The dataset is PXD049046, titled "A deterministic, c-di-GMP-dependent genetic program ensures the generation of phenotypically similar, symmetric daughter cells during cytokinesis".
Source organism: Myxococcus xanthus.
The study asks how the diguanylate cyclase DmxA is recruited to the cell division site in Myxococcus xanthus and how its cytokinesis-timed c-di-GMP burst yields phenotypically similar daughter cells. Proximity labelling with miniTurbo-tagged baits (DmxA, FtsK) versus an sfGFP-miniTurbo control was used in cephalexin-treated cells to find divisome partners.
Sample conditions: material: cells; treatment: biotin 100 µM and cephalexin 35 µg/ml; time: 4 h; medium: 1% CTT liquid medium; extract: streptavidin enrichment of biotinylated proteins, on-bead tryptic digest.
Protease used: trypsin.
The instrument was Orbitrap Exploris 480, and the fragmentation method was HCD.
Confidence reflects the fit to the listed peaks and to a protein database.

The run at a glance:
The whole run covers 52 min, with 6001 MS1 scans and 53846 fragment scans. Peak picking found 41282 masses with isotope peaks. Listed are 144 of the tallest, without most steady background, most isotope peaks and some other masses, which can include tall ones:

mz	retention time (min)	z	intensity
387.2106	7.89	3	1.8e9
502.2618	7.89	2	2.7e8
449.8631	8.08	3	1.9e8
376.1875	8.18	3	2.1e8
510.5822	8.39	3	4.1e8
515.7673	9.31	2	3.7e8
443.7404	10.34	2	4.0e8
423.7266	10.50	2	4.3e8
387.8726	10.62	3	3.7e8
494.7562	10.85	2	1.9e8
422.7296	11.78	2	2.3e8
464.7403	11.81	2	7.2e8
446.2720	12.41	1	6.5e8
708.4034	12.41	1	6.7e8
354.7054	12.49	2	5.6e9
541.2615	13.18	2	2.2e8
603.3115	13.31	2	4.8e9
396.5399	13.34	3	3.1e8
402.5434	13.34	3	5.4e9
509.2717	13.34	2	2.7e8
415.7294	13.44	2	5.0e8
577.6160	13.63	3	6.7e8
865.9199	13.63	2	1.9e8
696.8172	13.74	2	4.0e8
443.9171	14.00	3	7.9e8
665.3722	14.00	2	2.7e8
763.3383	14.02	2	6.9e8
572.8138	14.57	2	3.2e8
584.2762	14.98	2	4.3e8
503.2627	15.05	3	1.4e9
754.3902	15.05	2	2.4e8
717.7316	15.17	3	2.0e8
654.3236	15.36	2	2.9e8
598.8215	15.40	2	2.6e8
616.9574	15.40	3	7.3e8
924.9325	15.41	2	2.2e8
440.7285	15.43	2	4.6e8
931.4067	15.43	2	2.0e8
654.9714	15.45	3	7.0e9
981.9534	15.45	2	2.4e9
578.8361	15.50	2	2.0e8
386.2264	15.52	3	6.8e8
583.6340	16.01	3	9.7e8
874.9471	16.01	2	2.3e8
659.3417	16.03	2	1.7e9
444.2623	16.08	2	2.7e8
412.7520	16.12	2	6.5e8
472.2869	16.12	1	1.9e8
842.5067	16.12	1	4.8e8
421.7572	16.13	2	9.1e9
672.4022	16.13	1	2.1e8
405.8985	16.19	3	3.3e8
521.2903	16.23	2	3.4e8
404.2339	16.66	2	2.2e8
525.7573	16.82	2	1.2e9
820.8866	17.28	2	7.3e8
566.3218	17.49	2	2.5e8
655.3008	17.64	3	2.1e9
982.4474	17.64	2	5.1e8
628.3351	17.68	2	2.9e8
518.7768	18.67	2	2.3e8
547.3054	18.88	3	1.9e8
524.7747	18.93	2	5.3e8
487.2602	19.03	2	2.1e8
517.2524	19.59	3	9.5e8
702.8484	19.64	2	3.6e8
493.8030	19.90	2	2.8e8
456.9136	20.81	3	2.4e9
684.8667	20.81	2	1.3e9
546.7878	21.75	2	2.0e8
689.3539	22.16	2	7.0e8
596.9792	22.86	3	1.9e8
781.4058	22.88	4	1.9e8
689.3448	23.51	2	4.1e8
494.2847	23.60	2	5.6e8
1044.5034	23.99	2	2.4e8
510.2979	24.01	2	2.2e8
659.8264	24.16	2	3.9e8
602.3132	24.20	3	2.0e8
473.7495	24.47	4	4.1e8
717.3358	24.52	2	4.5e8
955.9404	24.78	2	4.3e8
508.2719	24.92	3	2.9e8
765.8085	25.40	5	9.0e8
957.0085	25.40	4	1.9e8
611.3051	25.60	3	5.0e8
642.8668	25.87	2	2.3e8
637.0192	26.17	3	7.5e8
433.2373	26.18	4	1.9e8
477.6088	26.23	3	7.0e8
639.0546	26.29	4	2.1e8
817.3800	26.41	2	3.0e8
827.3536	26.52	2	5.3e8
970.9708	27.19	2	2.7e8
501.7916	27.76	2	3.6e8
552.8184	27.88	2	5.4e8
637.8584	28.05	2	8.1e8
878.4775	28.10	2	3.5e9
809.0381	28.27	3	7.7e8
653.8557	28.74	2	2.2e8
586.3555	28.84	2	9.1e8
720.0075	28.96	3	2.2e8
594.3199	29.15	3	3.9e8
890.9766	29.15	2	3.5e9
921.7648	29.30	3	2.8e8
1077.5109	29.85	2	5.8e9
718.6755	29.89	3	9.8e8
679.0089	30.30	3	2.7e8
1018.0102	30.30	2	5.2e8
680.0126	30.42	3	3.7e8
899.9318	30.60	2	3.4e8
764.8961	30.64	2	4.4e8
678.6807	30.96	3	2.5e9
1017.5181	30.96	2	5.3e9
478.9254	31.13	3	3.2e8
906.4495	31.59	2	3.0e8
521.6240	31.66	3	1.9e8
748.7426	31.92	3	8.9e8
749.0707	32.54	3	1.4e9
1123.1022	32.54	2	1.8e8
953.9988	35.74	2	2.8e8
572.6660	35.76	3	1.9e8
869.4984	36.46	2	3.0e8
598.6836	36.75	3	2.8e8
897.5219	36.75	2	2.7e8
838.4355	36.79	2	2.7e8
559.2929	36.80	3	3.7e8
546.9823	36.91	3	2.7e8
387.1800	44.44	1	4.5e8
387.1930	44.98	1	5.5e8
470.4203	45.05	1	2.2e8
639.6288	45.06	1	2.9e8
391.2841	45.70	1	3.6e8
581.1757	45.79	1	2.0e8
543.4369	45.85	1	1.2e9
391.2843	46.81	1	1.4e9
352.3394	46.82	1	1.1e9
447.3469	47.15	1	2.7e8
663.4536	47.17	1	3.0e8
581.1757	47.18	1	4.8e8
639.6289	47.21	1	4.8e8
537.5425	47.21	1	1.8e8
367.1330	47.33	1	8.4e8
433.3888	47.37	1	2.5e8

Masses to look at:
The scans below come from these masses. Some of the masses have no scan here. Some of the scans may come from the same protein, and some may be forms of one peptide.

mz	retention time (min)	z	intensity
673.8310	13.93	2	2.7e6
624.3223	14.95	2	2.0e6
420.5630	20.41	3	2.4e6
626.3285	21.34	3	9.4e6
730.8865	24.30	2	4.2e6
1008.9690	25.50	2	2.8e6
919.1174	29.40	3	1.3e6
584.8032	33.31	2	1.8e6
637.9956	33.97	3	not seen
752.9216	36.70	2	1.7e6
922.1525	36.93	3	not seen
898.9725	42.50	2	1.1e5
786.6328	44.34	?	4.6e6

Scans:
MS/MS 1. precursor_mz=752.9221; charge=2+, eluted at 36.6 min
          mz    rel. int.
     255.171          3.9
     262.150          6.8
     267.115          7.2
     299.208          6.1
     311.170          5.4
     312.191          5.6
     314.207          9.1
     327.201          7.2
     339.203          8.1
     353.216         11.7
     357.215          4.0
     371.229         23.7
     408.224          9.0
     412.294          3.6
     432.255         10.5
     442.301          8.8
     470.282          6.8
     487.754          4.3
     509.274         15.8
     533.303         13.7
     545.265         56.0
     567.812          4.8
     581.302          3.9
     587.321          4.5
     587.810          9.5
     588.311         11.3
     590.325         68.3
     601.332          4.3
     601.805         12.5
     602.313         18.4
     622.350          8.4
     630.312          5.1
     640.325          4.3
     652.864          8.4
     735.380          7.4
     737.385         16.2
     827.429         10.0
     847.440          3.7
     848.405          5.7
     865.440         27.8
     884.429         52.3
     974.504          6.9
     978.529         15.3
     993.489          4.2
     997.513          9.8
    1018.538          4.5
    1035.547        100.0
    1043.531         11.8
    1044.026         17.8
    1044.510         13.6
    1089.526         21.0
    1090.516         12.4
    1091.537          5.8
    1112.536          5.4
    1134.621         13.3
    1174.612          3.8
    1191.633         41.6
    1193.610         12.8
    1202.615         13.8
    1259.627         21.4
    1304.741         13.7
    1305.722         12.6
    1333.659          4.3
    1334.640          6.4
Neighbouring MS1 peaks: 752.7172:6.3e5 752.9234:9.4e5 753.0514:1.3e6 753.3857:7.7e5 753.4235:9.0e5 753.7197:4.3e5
What each peak is:
m/z 408.224: y(4)+
m/z 509.274: y(5)+ +T
m/z 622.350: y(6)+ +L
m/z 737.385: y(7)+ +D
m/z 865.440: y(8)+ +Q
m/z 978.529: y(9)+ +I
m/z 1035.547: y(10)+ +G
m/z 1134.621: y(11)+ +V
m/z 567.812: y(11)++
m/z 1191.633: y(12)+ +G
m/z 652.864: y(13)++ +L
m/z 314.207: b(3)+ +SIL
m/z 371.229: b(4)+ +G
m/z 847.440: y(8)-H2O+
m/z 848.405: y(8)-NH3+
m/z 1174.612: y(12)-NH3+
m/z 587.321: y(12)-H2O++
m/z 587.810: y(12)-NH3++
m/z 353.216: b(4)-H2O+
m/z 327.201: int(LGVG)
m/z 588.311: y(12)-NH3++ isotope
Shortlist:
#1 SILGVGIQDLTGGFK - high
Likely also present: VAPPFKEVEFDIMYGTGISR (3+, m/z 752.72): y(2)+ 262.150, y(4)+ 432.255, y(5)+ 533.303, y(6)+ 590.325, y(8)+ 884.429, y(9)+ 997.513, y(10)+ 1112.536, b(11)+ 1259.627

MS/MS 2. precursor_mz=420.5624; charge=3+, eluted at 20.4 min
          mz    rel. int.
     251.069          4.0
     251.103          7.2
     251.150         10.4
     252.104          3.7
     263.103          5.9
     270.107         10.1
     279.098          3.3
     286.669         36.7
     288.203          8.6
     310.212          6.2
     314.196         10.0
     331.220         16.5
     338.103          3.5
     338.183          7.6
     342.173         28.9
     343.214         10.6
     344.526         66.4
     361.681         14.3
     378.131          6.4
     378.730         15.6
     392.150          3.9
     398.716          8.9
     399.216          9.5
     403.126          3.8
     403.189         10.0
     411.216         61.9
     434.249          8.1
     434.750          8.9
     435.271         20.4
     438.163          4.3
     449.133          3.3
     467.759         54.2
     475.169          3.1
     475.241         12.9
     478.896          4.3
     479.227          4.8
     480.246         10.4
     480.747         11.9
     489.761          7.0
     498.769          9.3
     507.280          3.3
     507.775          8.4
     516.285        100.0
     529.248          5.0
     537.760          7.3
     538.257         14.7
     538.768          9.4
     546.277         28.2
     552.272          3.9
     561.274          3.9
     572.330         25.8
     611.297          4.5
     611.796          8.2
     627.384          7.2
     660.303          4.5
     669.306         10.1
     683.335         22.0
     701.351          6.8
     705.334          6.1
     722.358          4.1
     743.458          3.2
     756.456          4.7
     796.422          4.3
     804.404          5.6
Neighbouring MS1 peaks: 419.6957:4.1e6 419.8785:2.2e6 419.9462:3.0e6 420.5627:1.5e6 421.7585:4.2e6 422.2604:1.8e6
What each peak is:
m/z 331.220: y(2)+ +RR
m/z 722.358: y(5)+ +FED
m/z 361.681: y(5)++
m/z 411.216: y(6)++ +V
m/z 467.759: y(7)++ +I
m/z 516.285: y(8)++ +P
m/z 344.526: y(8)+++
m/z 314.196: y(2)-NH3+
m/z 705.334: y(5)-NH3+
m/z 804.404: y(6)-NH3+
m/z 507.280: y(8)-H2O++
m/z 507.775: y(8)-NH3++
m/z 796.422: b(7)-H2O+
m/z 310.212: int(VPI)
m/z 701.351: int(PIVFED)
Shortlist:
#1 EVPIVFEDRR - high

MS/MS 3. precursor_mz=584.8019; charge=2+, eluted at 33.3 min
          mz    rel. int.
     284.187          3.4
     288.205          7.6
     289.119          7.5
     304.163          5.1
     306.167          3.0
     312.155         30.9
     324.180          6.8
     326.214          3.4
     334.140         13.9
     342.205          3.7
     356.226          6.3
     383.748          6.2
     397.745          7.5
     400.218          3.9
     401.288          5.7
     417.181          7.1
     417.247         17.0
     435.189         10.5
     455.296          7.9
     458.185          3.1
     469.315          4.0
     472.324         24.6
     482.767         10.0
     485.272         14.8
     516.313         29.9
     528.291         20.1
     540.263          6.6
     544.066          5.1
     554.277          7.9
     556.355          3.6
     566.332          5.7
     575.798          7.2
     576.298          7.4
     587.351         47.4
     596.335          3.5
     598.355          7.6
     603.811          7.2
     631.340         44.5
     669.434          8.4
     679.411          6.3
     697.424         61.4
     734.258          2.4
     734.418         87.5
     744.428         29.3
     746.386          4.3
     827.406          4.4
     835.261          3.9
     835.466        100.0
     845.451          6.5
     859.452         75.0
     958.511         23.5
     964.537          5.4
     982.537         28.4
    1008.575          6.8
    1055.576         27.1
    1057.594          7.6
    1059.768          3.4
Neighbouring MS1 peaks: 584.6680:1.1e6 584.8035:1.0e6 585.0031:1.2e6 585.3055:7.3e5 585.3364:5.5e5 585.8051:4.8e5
What each peak is:
m/z 288.205: y(2)+ +LR
m/z 401.288: y(3)+ +L
m/z 472.324: y(4)+ +A
m/z 587.351: y(5)+ +D
m/z 734.418: y(6)+ +F
m/z 835.466: y(7)+ +T
m/z 982.537: y(8)+ +F
m/z 334.140: b(3)+ +DAF
m/z 435.189: b(4)+ +T
m/z 455.296: y(4)-NH3+
m/z 964.537: y(8)-H2O+
m/z 482.767: y(8)-H2O++
m/z 417.181: b(4)-H2O+
m/z 575.798: precursor-H2O++
m/z 576.298: precursor-NH3++
Shortlist:
#1 DAFTFDALLR - high
Likely also present: GGKLEVLPVDLDVLER (3+, m/z 584.67): y(2)+ 304.163, y(3)+ 417.247, b(5)+ 485.272, y(4)+ 516.313, y(5)+ 631.340, b(7)+ 697.424, y(6)+ 744.428, y(7)+ 859.452, b(10)+ 1008.575, y(9)+ 1055.576

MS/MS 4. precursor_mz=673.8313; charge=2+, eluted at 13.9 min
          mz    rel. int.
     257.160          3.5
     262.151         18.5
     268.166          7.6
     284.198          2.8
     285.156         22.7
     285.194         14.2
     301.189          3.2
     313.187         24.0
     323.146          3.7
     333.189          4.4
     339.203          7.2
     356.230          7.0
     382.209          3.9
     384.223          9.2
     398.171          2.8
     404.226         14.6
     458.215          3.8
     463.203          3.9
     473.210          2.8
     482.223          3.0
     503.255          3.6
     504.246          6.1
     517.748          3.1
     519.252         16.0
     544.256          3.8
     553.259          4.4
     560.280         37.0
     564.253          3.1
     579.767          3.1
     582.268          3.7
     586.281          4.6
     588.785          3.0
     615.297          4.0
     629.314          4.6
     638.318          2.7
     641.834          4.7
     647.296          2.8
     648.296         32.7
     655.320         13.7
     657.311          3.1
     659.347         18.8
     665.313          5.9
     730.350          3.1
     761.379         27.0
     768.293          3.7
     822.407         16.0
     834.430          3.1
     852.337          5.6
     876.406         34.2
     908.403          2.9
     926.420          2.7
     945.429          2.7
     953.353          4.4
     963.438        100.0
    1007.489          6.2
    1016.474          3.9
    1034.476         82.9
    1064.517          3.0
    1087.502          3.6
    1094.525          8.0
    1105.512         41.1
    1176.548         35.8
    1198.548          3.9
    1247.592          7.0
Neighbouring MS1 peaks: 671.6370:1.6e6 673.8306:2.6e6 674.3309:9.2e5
What each peak is:
m/z 333.189: y(3)+ +SAR
m/z 404.226: y(4)+ +A
m/z 519.252: y(5)+ +D
m/z 648.296: y(6)+ +E
m/z 761.379: y(7)+ +L
m/z 876.406: y(8)+ +D
m/z 963.438: y(9)+ +S
m/z 482.223: y(9)++
m/z 1034.476: y(10)+ +A
m/z 1105.512: y(11)+ +A
m/z 553.259: y(11)++
m/z 1176.548: y(12)+ +A
m/z 1247.592: y(13)+ +A
m/z 313.187: b(4)+
m/z 384.223: b(5)+ +A
m/z 586.281: b(7)+ +SD
m/z 945.429: y(9)-H2O+
m/z 1016.474: y(10)-H2O+
m/z 1087.502: y(11)-H2O+
m/z 544.256: y(11)-H2O++
m/z 579.767: y(12)-H2O++
m/z 615.297: y(13)-H2O++
m/z 285.194: a(4)+
m/z 356.230: a(5)+
m/z 665.313: precursor-NH3++
m/z 285.156: int(AAAA)
Shortlist:
#1 VAAAASDLEDASAR - high

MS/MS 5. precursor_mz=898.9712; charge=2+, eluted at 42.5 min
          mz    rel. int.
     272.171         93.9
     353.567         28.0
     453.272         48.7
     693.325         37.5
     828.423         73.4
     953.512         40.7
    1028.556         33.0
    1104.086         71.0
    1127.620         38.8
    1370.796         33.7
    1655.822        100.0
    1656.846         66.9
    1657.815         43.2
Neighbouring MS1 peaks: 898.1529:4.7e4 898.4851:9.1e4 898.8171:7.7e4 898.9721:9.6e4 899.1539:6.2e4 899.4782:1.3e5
What each peak is:
m/z 272.171: y(2)+ +PR
m/z 1028.556: y(9)+
m/z 1127.620: y(10)+ +V
Shortlist:
#1 ENIEAIVQAVLETDPR - low

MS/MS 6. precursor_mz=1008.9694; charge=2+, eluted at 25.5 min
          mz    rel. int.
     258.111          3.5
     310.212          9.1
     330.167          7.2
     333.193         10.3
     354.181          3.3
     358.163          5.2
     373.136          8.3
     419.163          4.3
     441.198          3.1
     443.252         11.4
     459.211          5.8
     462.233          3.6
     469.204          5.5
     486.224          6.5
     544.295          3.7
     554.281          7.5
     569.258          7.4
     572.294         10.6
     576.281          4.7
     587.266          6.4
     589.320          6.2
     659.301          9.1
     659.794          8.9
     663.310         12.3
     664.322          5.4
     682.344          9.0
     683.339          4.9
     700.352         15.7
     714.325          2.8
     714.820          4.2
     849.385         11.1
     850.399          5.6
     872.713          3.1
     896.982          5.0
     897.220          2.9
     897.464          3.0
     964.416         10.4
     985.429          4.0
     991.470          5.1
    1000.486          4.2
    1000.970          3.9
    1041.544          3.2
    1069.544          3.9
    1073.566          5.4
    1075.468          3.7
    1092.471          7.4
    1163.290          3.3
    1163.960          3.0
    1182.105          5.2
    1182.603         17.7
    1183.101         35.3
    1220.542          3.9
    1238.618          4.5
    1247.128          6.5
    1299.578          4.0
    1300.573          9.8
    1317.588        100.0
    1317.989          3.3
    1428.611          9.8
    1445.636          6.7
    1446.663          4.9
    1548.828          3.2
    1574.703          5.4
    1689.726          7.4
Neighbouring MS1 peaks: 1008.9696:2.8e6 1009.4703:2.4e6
What each peak is:
m/z 333.193: y(2)+ +WK
m/z 462.233: y(3)+ +E
m/z 576.281: y(4)+ +N
m/z 663.310: y(5)+ +S
m/z 849.385: y(6)+ +W
m/z 964.416: y(7)+ +D
m/z 1092.471: y(8)+ +Q
m/z 1220.542: y(9)+ +Q
m/z 1317.588: y(10)+ +P
m/z 659.301: y(10)++
m/z 1445.636: y(11)+ +Q
m/z 1574.703: y(12)+ +E
m/z 1689.726: y(13)+ +D
m/z 443.252: b(4)+
m/z 572.294: b(5)+ +E
m/z 700.352: b(6)+ +Q
m/z 1075.468: y(8)-NH3+
m/z 1299.578: y(10)-H2O+
m/z 1300.573: y(10)-NH3+
m/z 1428.611: y(11)-NH3+
m/z 714.325: y(11)-H2O++
m/z 714.820: y(11)-NH3++
m/z 310.212: b(3)-H2O+
m/z 554.281: b(5)-H2O+
m/z 682.344: b(6)-H2O+
m/z 258.111: int(EQ)
m/z 330.167: int(TLD)
m/z 354.181: int(QPQ)
m/z 358.163: int(LDE)
m/z 373.136: int(DEQ)
m/z 459.211: int(TLDE)
m/z 469.204: int(PQQD)
m/z 486.224: int(LDEQ)
Shortlist:
#1 LTLDEQPQQDWSNEWK - high

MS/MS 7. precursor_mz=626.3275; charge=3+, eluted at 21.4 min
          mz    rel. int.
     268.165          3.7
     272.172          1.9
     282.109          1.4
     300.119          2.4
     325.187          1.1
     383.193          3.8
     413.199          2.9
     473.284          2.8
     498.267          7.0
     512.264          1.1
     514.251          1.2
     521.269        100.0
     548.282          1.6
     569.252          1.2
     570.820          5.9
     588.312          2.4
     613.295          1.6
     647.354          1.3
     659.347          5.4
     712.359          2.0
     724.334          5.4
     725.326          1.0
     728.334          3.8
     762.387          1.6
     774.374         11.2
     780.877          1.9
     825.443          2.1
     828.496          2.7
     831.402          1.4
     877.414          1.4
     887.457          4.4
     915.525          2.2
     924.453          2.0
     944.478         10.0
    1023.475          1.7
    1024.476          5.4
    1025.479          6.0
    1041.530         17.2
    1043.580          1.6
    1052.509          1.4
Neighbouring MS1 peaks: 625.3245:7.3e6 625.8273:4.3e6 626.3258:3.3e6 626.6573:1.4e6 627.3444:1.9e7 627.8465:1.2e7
What each peak is:
m/z 272.172: y(2)+ +PR
m/z 498.267: y(4)+ +PE
m/z 613.295: y(5)+ +D
m/z 712.359: y(6)+ +V
m/z 825.443: y(7)+ +I
m/z 728.334: b(7)+
m/z 413.199: b(8)++ +P
m/z 924.453: b(9)+ +V
m/z 1052.509: b(10)+ +Q
Shortlist:
#1 YAEHAGVPVQIVDPEPR - fairly high

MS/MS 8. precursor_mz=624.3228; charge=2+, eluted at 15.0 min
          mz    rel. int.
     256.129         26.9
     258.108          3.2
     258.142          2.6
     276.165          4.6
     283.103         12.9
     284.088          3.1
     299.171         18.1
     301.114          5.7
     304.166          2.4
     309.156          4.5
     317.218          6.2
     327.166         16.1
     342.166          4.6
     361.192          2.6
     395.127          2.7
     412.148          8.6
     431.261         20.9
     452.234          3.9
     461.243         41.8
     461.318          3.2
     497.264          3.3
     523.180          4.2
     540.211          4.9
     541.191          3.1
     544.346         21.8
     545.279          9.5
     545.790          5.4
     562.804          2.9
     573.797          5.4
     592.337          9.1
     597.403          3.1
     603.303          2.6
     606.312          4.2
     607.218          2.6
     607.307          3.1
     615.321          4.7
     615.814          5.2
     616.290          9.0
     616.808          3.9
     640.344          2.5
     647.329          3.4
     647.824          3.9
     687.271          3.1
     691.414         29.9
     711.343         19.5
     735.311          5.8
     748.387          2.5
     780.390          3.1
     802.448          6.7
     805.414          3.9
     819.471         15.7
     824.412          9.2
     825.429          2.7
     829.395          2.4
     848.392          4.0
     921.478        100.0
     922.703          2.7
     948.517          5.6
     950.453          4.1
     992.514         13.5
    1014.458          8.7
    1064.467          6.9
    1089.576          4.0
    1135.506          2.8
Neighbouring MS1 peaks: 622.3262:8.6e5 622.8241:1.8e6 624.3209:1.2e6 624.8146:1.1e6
What each peak is:
m/z 276.165: y(2)+ +TR
m/z 461.243: y(4)+ +GQ
m/z 711.343: y(6)+ +SY
m/z 921.478: y(8)+ +PL
m/z 992.514: y(9)+ +A
m/z 1089.576: y(10)+ +P
m/z 545.279: y(10)++
m/z 573.797: y(11)++ +G
m/z 256.129: b(3)+ +TGP
m/z 327.166: b(4)+ +A
m/z 452.234: y(8)-H2O++
m/z 309.156: b(4)-H2O+
m/z 299.171: a(4)+
m/z 615.321: precursor-H2O++
m/z 615.814: precursor-NH3++
Shortlist:
#1 TGPAPLSYGQTR - high
Likely also present: IASELMGQDER (2+, m/z 624.80): y(6)+ 735.311, y(7)+ 848.392, y(9)+ 1064.467, y(10)+ 1135.506

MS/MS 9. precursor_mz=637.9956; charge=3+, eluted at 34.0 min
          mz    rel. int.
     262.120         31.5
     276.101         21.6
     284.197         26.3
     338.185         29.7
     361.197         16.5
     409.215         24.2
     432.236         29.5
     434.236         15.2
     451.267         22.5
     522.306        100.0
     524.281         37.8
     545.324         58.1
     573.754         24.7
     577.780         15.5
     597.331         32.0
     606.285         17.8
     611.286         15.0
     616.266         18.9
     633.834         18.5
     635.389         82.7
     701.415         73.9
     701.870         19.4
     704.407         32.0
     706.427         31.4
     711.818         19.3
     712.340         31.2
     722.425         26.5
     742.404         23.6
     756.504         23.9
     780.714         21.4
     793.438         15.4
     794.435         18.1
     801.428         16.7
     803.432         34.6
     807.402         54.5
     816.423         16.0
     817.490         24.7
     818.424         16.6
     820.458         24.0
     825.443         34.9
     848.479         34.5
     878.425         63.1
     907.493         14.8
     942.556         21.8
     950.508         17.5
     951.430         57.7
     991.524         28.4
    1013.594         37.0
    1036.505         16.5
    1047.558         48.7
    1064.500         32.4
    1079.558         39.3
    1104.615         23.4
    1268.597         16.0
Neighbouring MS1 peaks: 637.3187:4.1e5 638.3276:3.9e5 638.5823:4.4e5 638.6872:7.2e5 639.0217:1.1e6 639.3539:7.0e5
What each peak is:
m/z 361.197: y(2)+ +WR
m/z 432.236: y(3)+ +A
m/z 545.324: y(4)+ +L
m/z 701.415: y(6)+ +GV
m/z 848.479: y(7)+ +F
m/z 951.430: b(9)+
m/z 1064.500: b(10)+ +L
m/z 606.285: b(11)++ +F
m/z 1268.597: b(12)+ +G
m/z 1036.505: a(10)+
m/z 284.197: int(VLA)
Shortlist:
#1 LAEANHDAELFGVLAWR - fairly high

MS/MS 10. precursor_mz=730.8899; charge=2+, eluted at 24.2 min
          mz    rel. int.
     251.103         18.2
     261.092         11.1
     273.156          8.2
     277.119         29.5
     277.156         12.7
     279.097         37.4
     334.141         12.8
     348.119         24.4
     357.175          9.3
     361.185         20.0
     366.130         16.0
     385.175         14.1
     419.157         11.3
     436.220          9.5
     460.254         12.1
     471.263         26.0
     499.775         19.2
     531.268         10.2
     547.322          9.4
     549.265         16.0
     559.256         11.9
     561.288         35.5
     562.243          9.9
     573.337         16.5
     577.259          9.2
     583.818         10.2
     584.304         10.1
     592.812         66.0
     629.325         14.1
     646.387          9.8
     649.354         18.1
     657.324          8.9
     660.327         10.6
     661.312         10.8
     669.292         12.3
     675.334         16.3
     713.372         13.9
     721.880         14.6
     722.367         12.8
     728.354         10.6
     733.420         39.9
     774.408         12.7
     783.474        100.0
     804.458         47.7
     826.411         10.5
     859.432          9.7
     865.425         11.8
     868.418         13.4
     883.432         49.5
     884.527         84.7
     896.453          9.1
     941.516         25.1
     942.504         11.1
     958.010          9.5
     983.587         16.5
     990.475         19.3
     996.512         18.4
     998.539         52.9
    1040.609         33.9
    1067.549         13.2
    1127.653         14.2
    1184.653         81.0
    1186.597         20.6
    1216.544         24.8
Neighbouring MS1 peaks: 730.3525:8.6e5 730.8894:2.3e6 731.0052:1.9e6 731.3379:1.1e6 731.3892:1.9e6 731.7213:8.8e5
What each peak is:
m/z 361.185: y(3)+ +EGR
m/z 460.254: y(4)+ +V
m/z 573.337: y(5)+ +L
m/z 783.474: y(7)+ +PI
m/z 884.527: y(8)+ +T
m/z 983.587: y(9)+ +V
m/z 1040.609: y(10)+ +G
m/z 1127.653: y(11)+ +S
m/z 1184.653: y(12)+ +G
m/z 277.119: b(2)+ +FE
m/z 334.141: b(3)+ +G
m/z 577.259: b(6)+ +SGV
m/z 559.256: b(6)-H2O+
m/z 549.265: a(6)+
m/z 721.880: precursor-H2O++
m/z 722.367: precursor-NH3++
Shortlist:
#1 FEGSGVTPILVEGR - high
Likely also present: YLWGHASVALTSR (2+, m/z 730.89): b(2)+ 277.156, y(5)+ 547.322, y(6)+ 646.387, b(6)+ 728.354, y(7)+ 733.420, y(8)+ 804.458, y(9)+ 941.516, y(10)+ 998.539

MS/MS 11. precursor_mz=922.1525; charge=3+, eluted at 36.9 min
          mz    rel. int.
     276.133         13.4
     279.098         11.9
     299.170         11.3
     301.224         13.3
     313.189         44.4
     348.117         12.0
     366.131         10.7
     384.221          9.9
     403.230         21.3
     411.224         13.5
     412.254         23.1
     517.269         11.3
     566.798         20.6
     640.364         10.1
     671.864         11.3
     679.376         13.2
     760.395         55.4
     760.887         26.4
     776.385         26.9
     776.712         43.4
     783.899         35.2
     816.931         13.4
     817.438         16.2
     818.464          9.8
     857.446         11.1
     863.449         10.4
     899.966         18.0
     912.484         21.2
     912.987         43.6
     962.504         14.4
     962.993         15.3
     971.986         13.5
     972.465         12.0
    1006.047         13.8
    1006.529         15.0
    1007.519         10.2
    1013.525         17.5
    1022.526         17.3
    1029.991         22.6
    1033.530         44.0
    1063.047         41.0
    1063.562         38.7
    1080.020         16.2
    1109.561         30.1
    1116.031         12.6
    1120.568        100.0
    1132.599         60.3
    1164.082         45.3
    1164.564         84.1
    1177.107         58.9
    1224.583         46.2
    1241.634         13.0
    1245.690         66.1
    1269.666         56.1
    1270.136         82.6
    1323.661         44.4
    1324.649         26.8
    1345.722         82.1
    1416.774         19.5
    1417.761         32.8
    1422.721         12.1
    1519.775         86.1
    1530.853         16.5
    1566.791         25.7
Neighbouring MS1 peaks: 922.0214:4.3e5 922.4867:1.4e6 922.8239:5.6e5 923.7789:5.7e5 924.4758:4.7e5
What each peak is: none
Shortlist: unidentified

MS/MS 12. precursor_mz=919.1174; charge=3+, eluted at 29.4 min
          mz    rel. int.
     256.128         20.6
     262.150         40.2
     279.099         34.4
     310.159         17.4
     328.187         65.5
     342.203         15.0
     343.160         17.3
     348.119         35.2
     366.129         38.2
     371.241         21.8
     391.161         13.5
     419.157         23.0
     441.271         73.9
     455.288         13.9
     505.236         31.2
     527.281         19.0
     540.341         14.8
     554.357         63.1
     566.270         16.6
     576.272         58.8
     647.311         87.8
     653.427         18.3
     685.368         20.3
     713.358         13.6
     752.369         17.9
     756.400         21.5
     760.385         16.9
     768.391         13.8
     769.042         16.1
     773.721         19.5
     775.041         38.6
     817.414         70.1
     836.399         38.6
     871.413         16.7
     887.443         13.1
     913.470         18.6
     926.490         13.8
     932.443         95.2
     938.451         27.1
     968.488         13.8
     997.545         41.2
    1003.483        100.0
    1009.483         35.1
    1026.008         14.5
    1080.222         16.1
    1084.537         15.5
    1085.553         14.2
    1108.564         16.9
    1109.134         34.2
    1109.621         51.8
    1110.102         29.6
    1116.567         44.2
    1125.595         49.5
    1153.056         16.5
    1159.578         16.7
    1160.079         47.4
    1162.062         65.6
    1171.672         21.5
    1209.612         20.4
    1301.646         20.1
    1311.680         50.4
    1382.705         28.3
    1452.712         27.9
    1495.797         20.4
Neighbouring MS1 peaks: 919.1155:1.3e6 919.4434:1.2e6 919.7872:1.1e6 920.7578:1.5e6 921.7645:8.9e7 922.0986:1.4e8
What each peak is:
m/z 262.150: y(2)+ +SR
m/z 505.236: y(4)+ +QD
m/z 576.272: y(5)+ +A
m/z 647.311: y(6)+ +A
m/z 760.385: y(7)+ +L
m/z 817.414: y(8)+ +G
m/z 932.443: y(9)+ +D
m/z 1003.483: y(10)+ +A
m/z 1116.567: y(11)+ +L
m/z 1301.646: y(13)+ +GQ
m/z 836.399: y(17)++
m/z 328.187: b(3)+ +VDI
m/z 441.271: b(4)+ +L
m/z 554.357: b(5)+ +I
m/z 653.427: b(6)+ +V
m/z 1084.537: b(10)+
m/z 871.413: y(18)-NH3++
m/z 342.203: int(DIL)
m/z 455.288: int(DILI)
Shortlist:
#1 VDILIVDDNSPDGTGQLADGLAAQDSR - high
Likely also present: ADGVLAWQAQLEANPVR (2+, m/z 919.48): b(4)+ 343.160, y(3)+ 371.241, b(6)+ 527.281, b(7)+ 713.358, y(9)+ 997.545, y(10)+ 1125.595, y(11)+ 1311.680, y(13)+ 1495.797

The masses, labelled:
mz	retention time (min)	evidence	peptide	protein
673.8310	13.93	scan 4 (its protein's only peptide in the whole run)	VAAAASDLEDASAR	encD (rests on one peptide)
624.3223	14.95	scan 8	TGPAPLSYGQTR	Non-ribosomal peptide synthetase (Q1D4F2)
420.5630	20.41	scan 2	EVPIVFEDRR	Glycosyl transferase, group 2 family protein (Q1D392)
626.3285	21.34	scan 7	YAEHAGVPVQIVDPEPR	Non-ribosomal peptide synthetase (Q1D4F2)
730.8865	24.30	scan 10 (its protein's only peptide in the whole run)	FEGSGVTPILVEGR	lpxB (rests on one peptide)
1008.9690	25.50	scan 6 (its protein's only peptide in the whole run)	LTLDEQPQQDWSNEWK	prmA (rests on one peptide)
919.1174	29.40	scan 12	VDILIVDDNSPDGTGQLADGLAAQDSR	Glycosyl transferase, group 2 family protein (Q1D392)
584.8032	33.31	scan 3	DAFTFDALLR	Uncharacterized protein (A0AAF1D7Z6)
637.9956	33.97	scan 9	LAEANHDAELFGVLAWR	Uncharacterized protein (A0AAF1D7Z6)
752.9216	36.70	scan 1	SILGVGIQDLTGGFK	Glycosyl transferase, group 2 family protein (Q1D392)
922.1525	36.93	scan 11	unknown	-
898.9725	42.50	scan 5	ENIEAIVQAVLETDPR (uncertain)	Glycosyl transferase, group 2 family protein (Q1D392), if the peptide is right
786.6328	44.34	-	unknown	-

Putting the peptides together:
- Scans 1, 2 and 12: 3 peptides of Glycosyl transferase, group 2 family protein (MXAN_4719, Q1D392). These scans cover residues 31-57, 147-161 and 200-209 of its 234 residues. Scan 5 may belong here too.
- Scans 3 and 9: 2 peptides of Uncharacterized protein (BHS09_00645, A0AAF1D7Z6). These scans cover residues 47-56 and 137-153 of its 910 residues.
- Scans 7 and 8: 2 peptides of Non-ribosomal peptide synthetase (MXAN_4296, Q1D4F2). These scans cover residues 70-81 and 130-146 of its 1435 residues.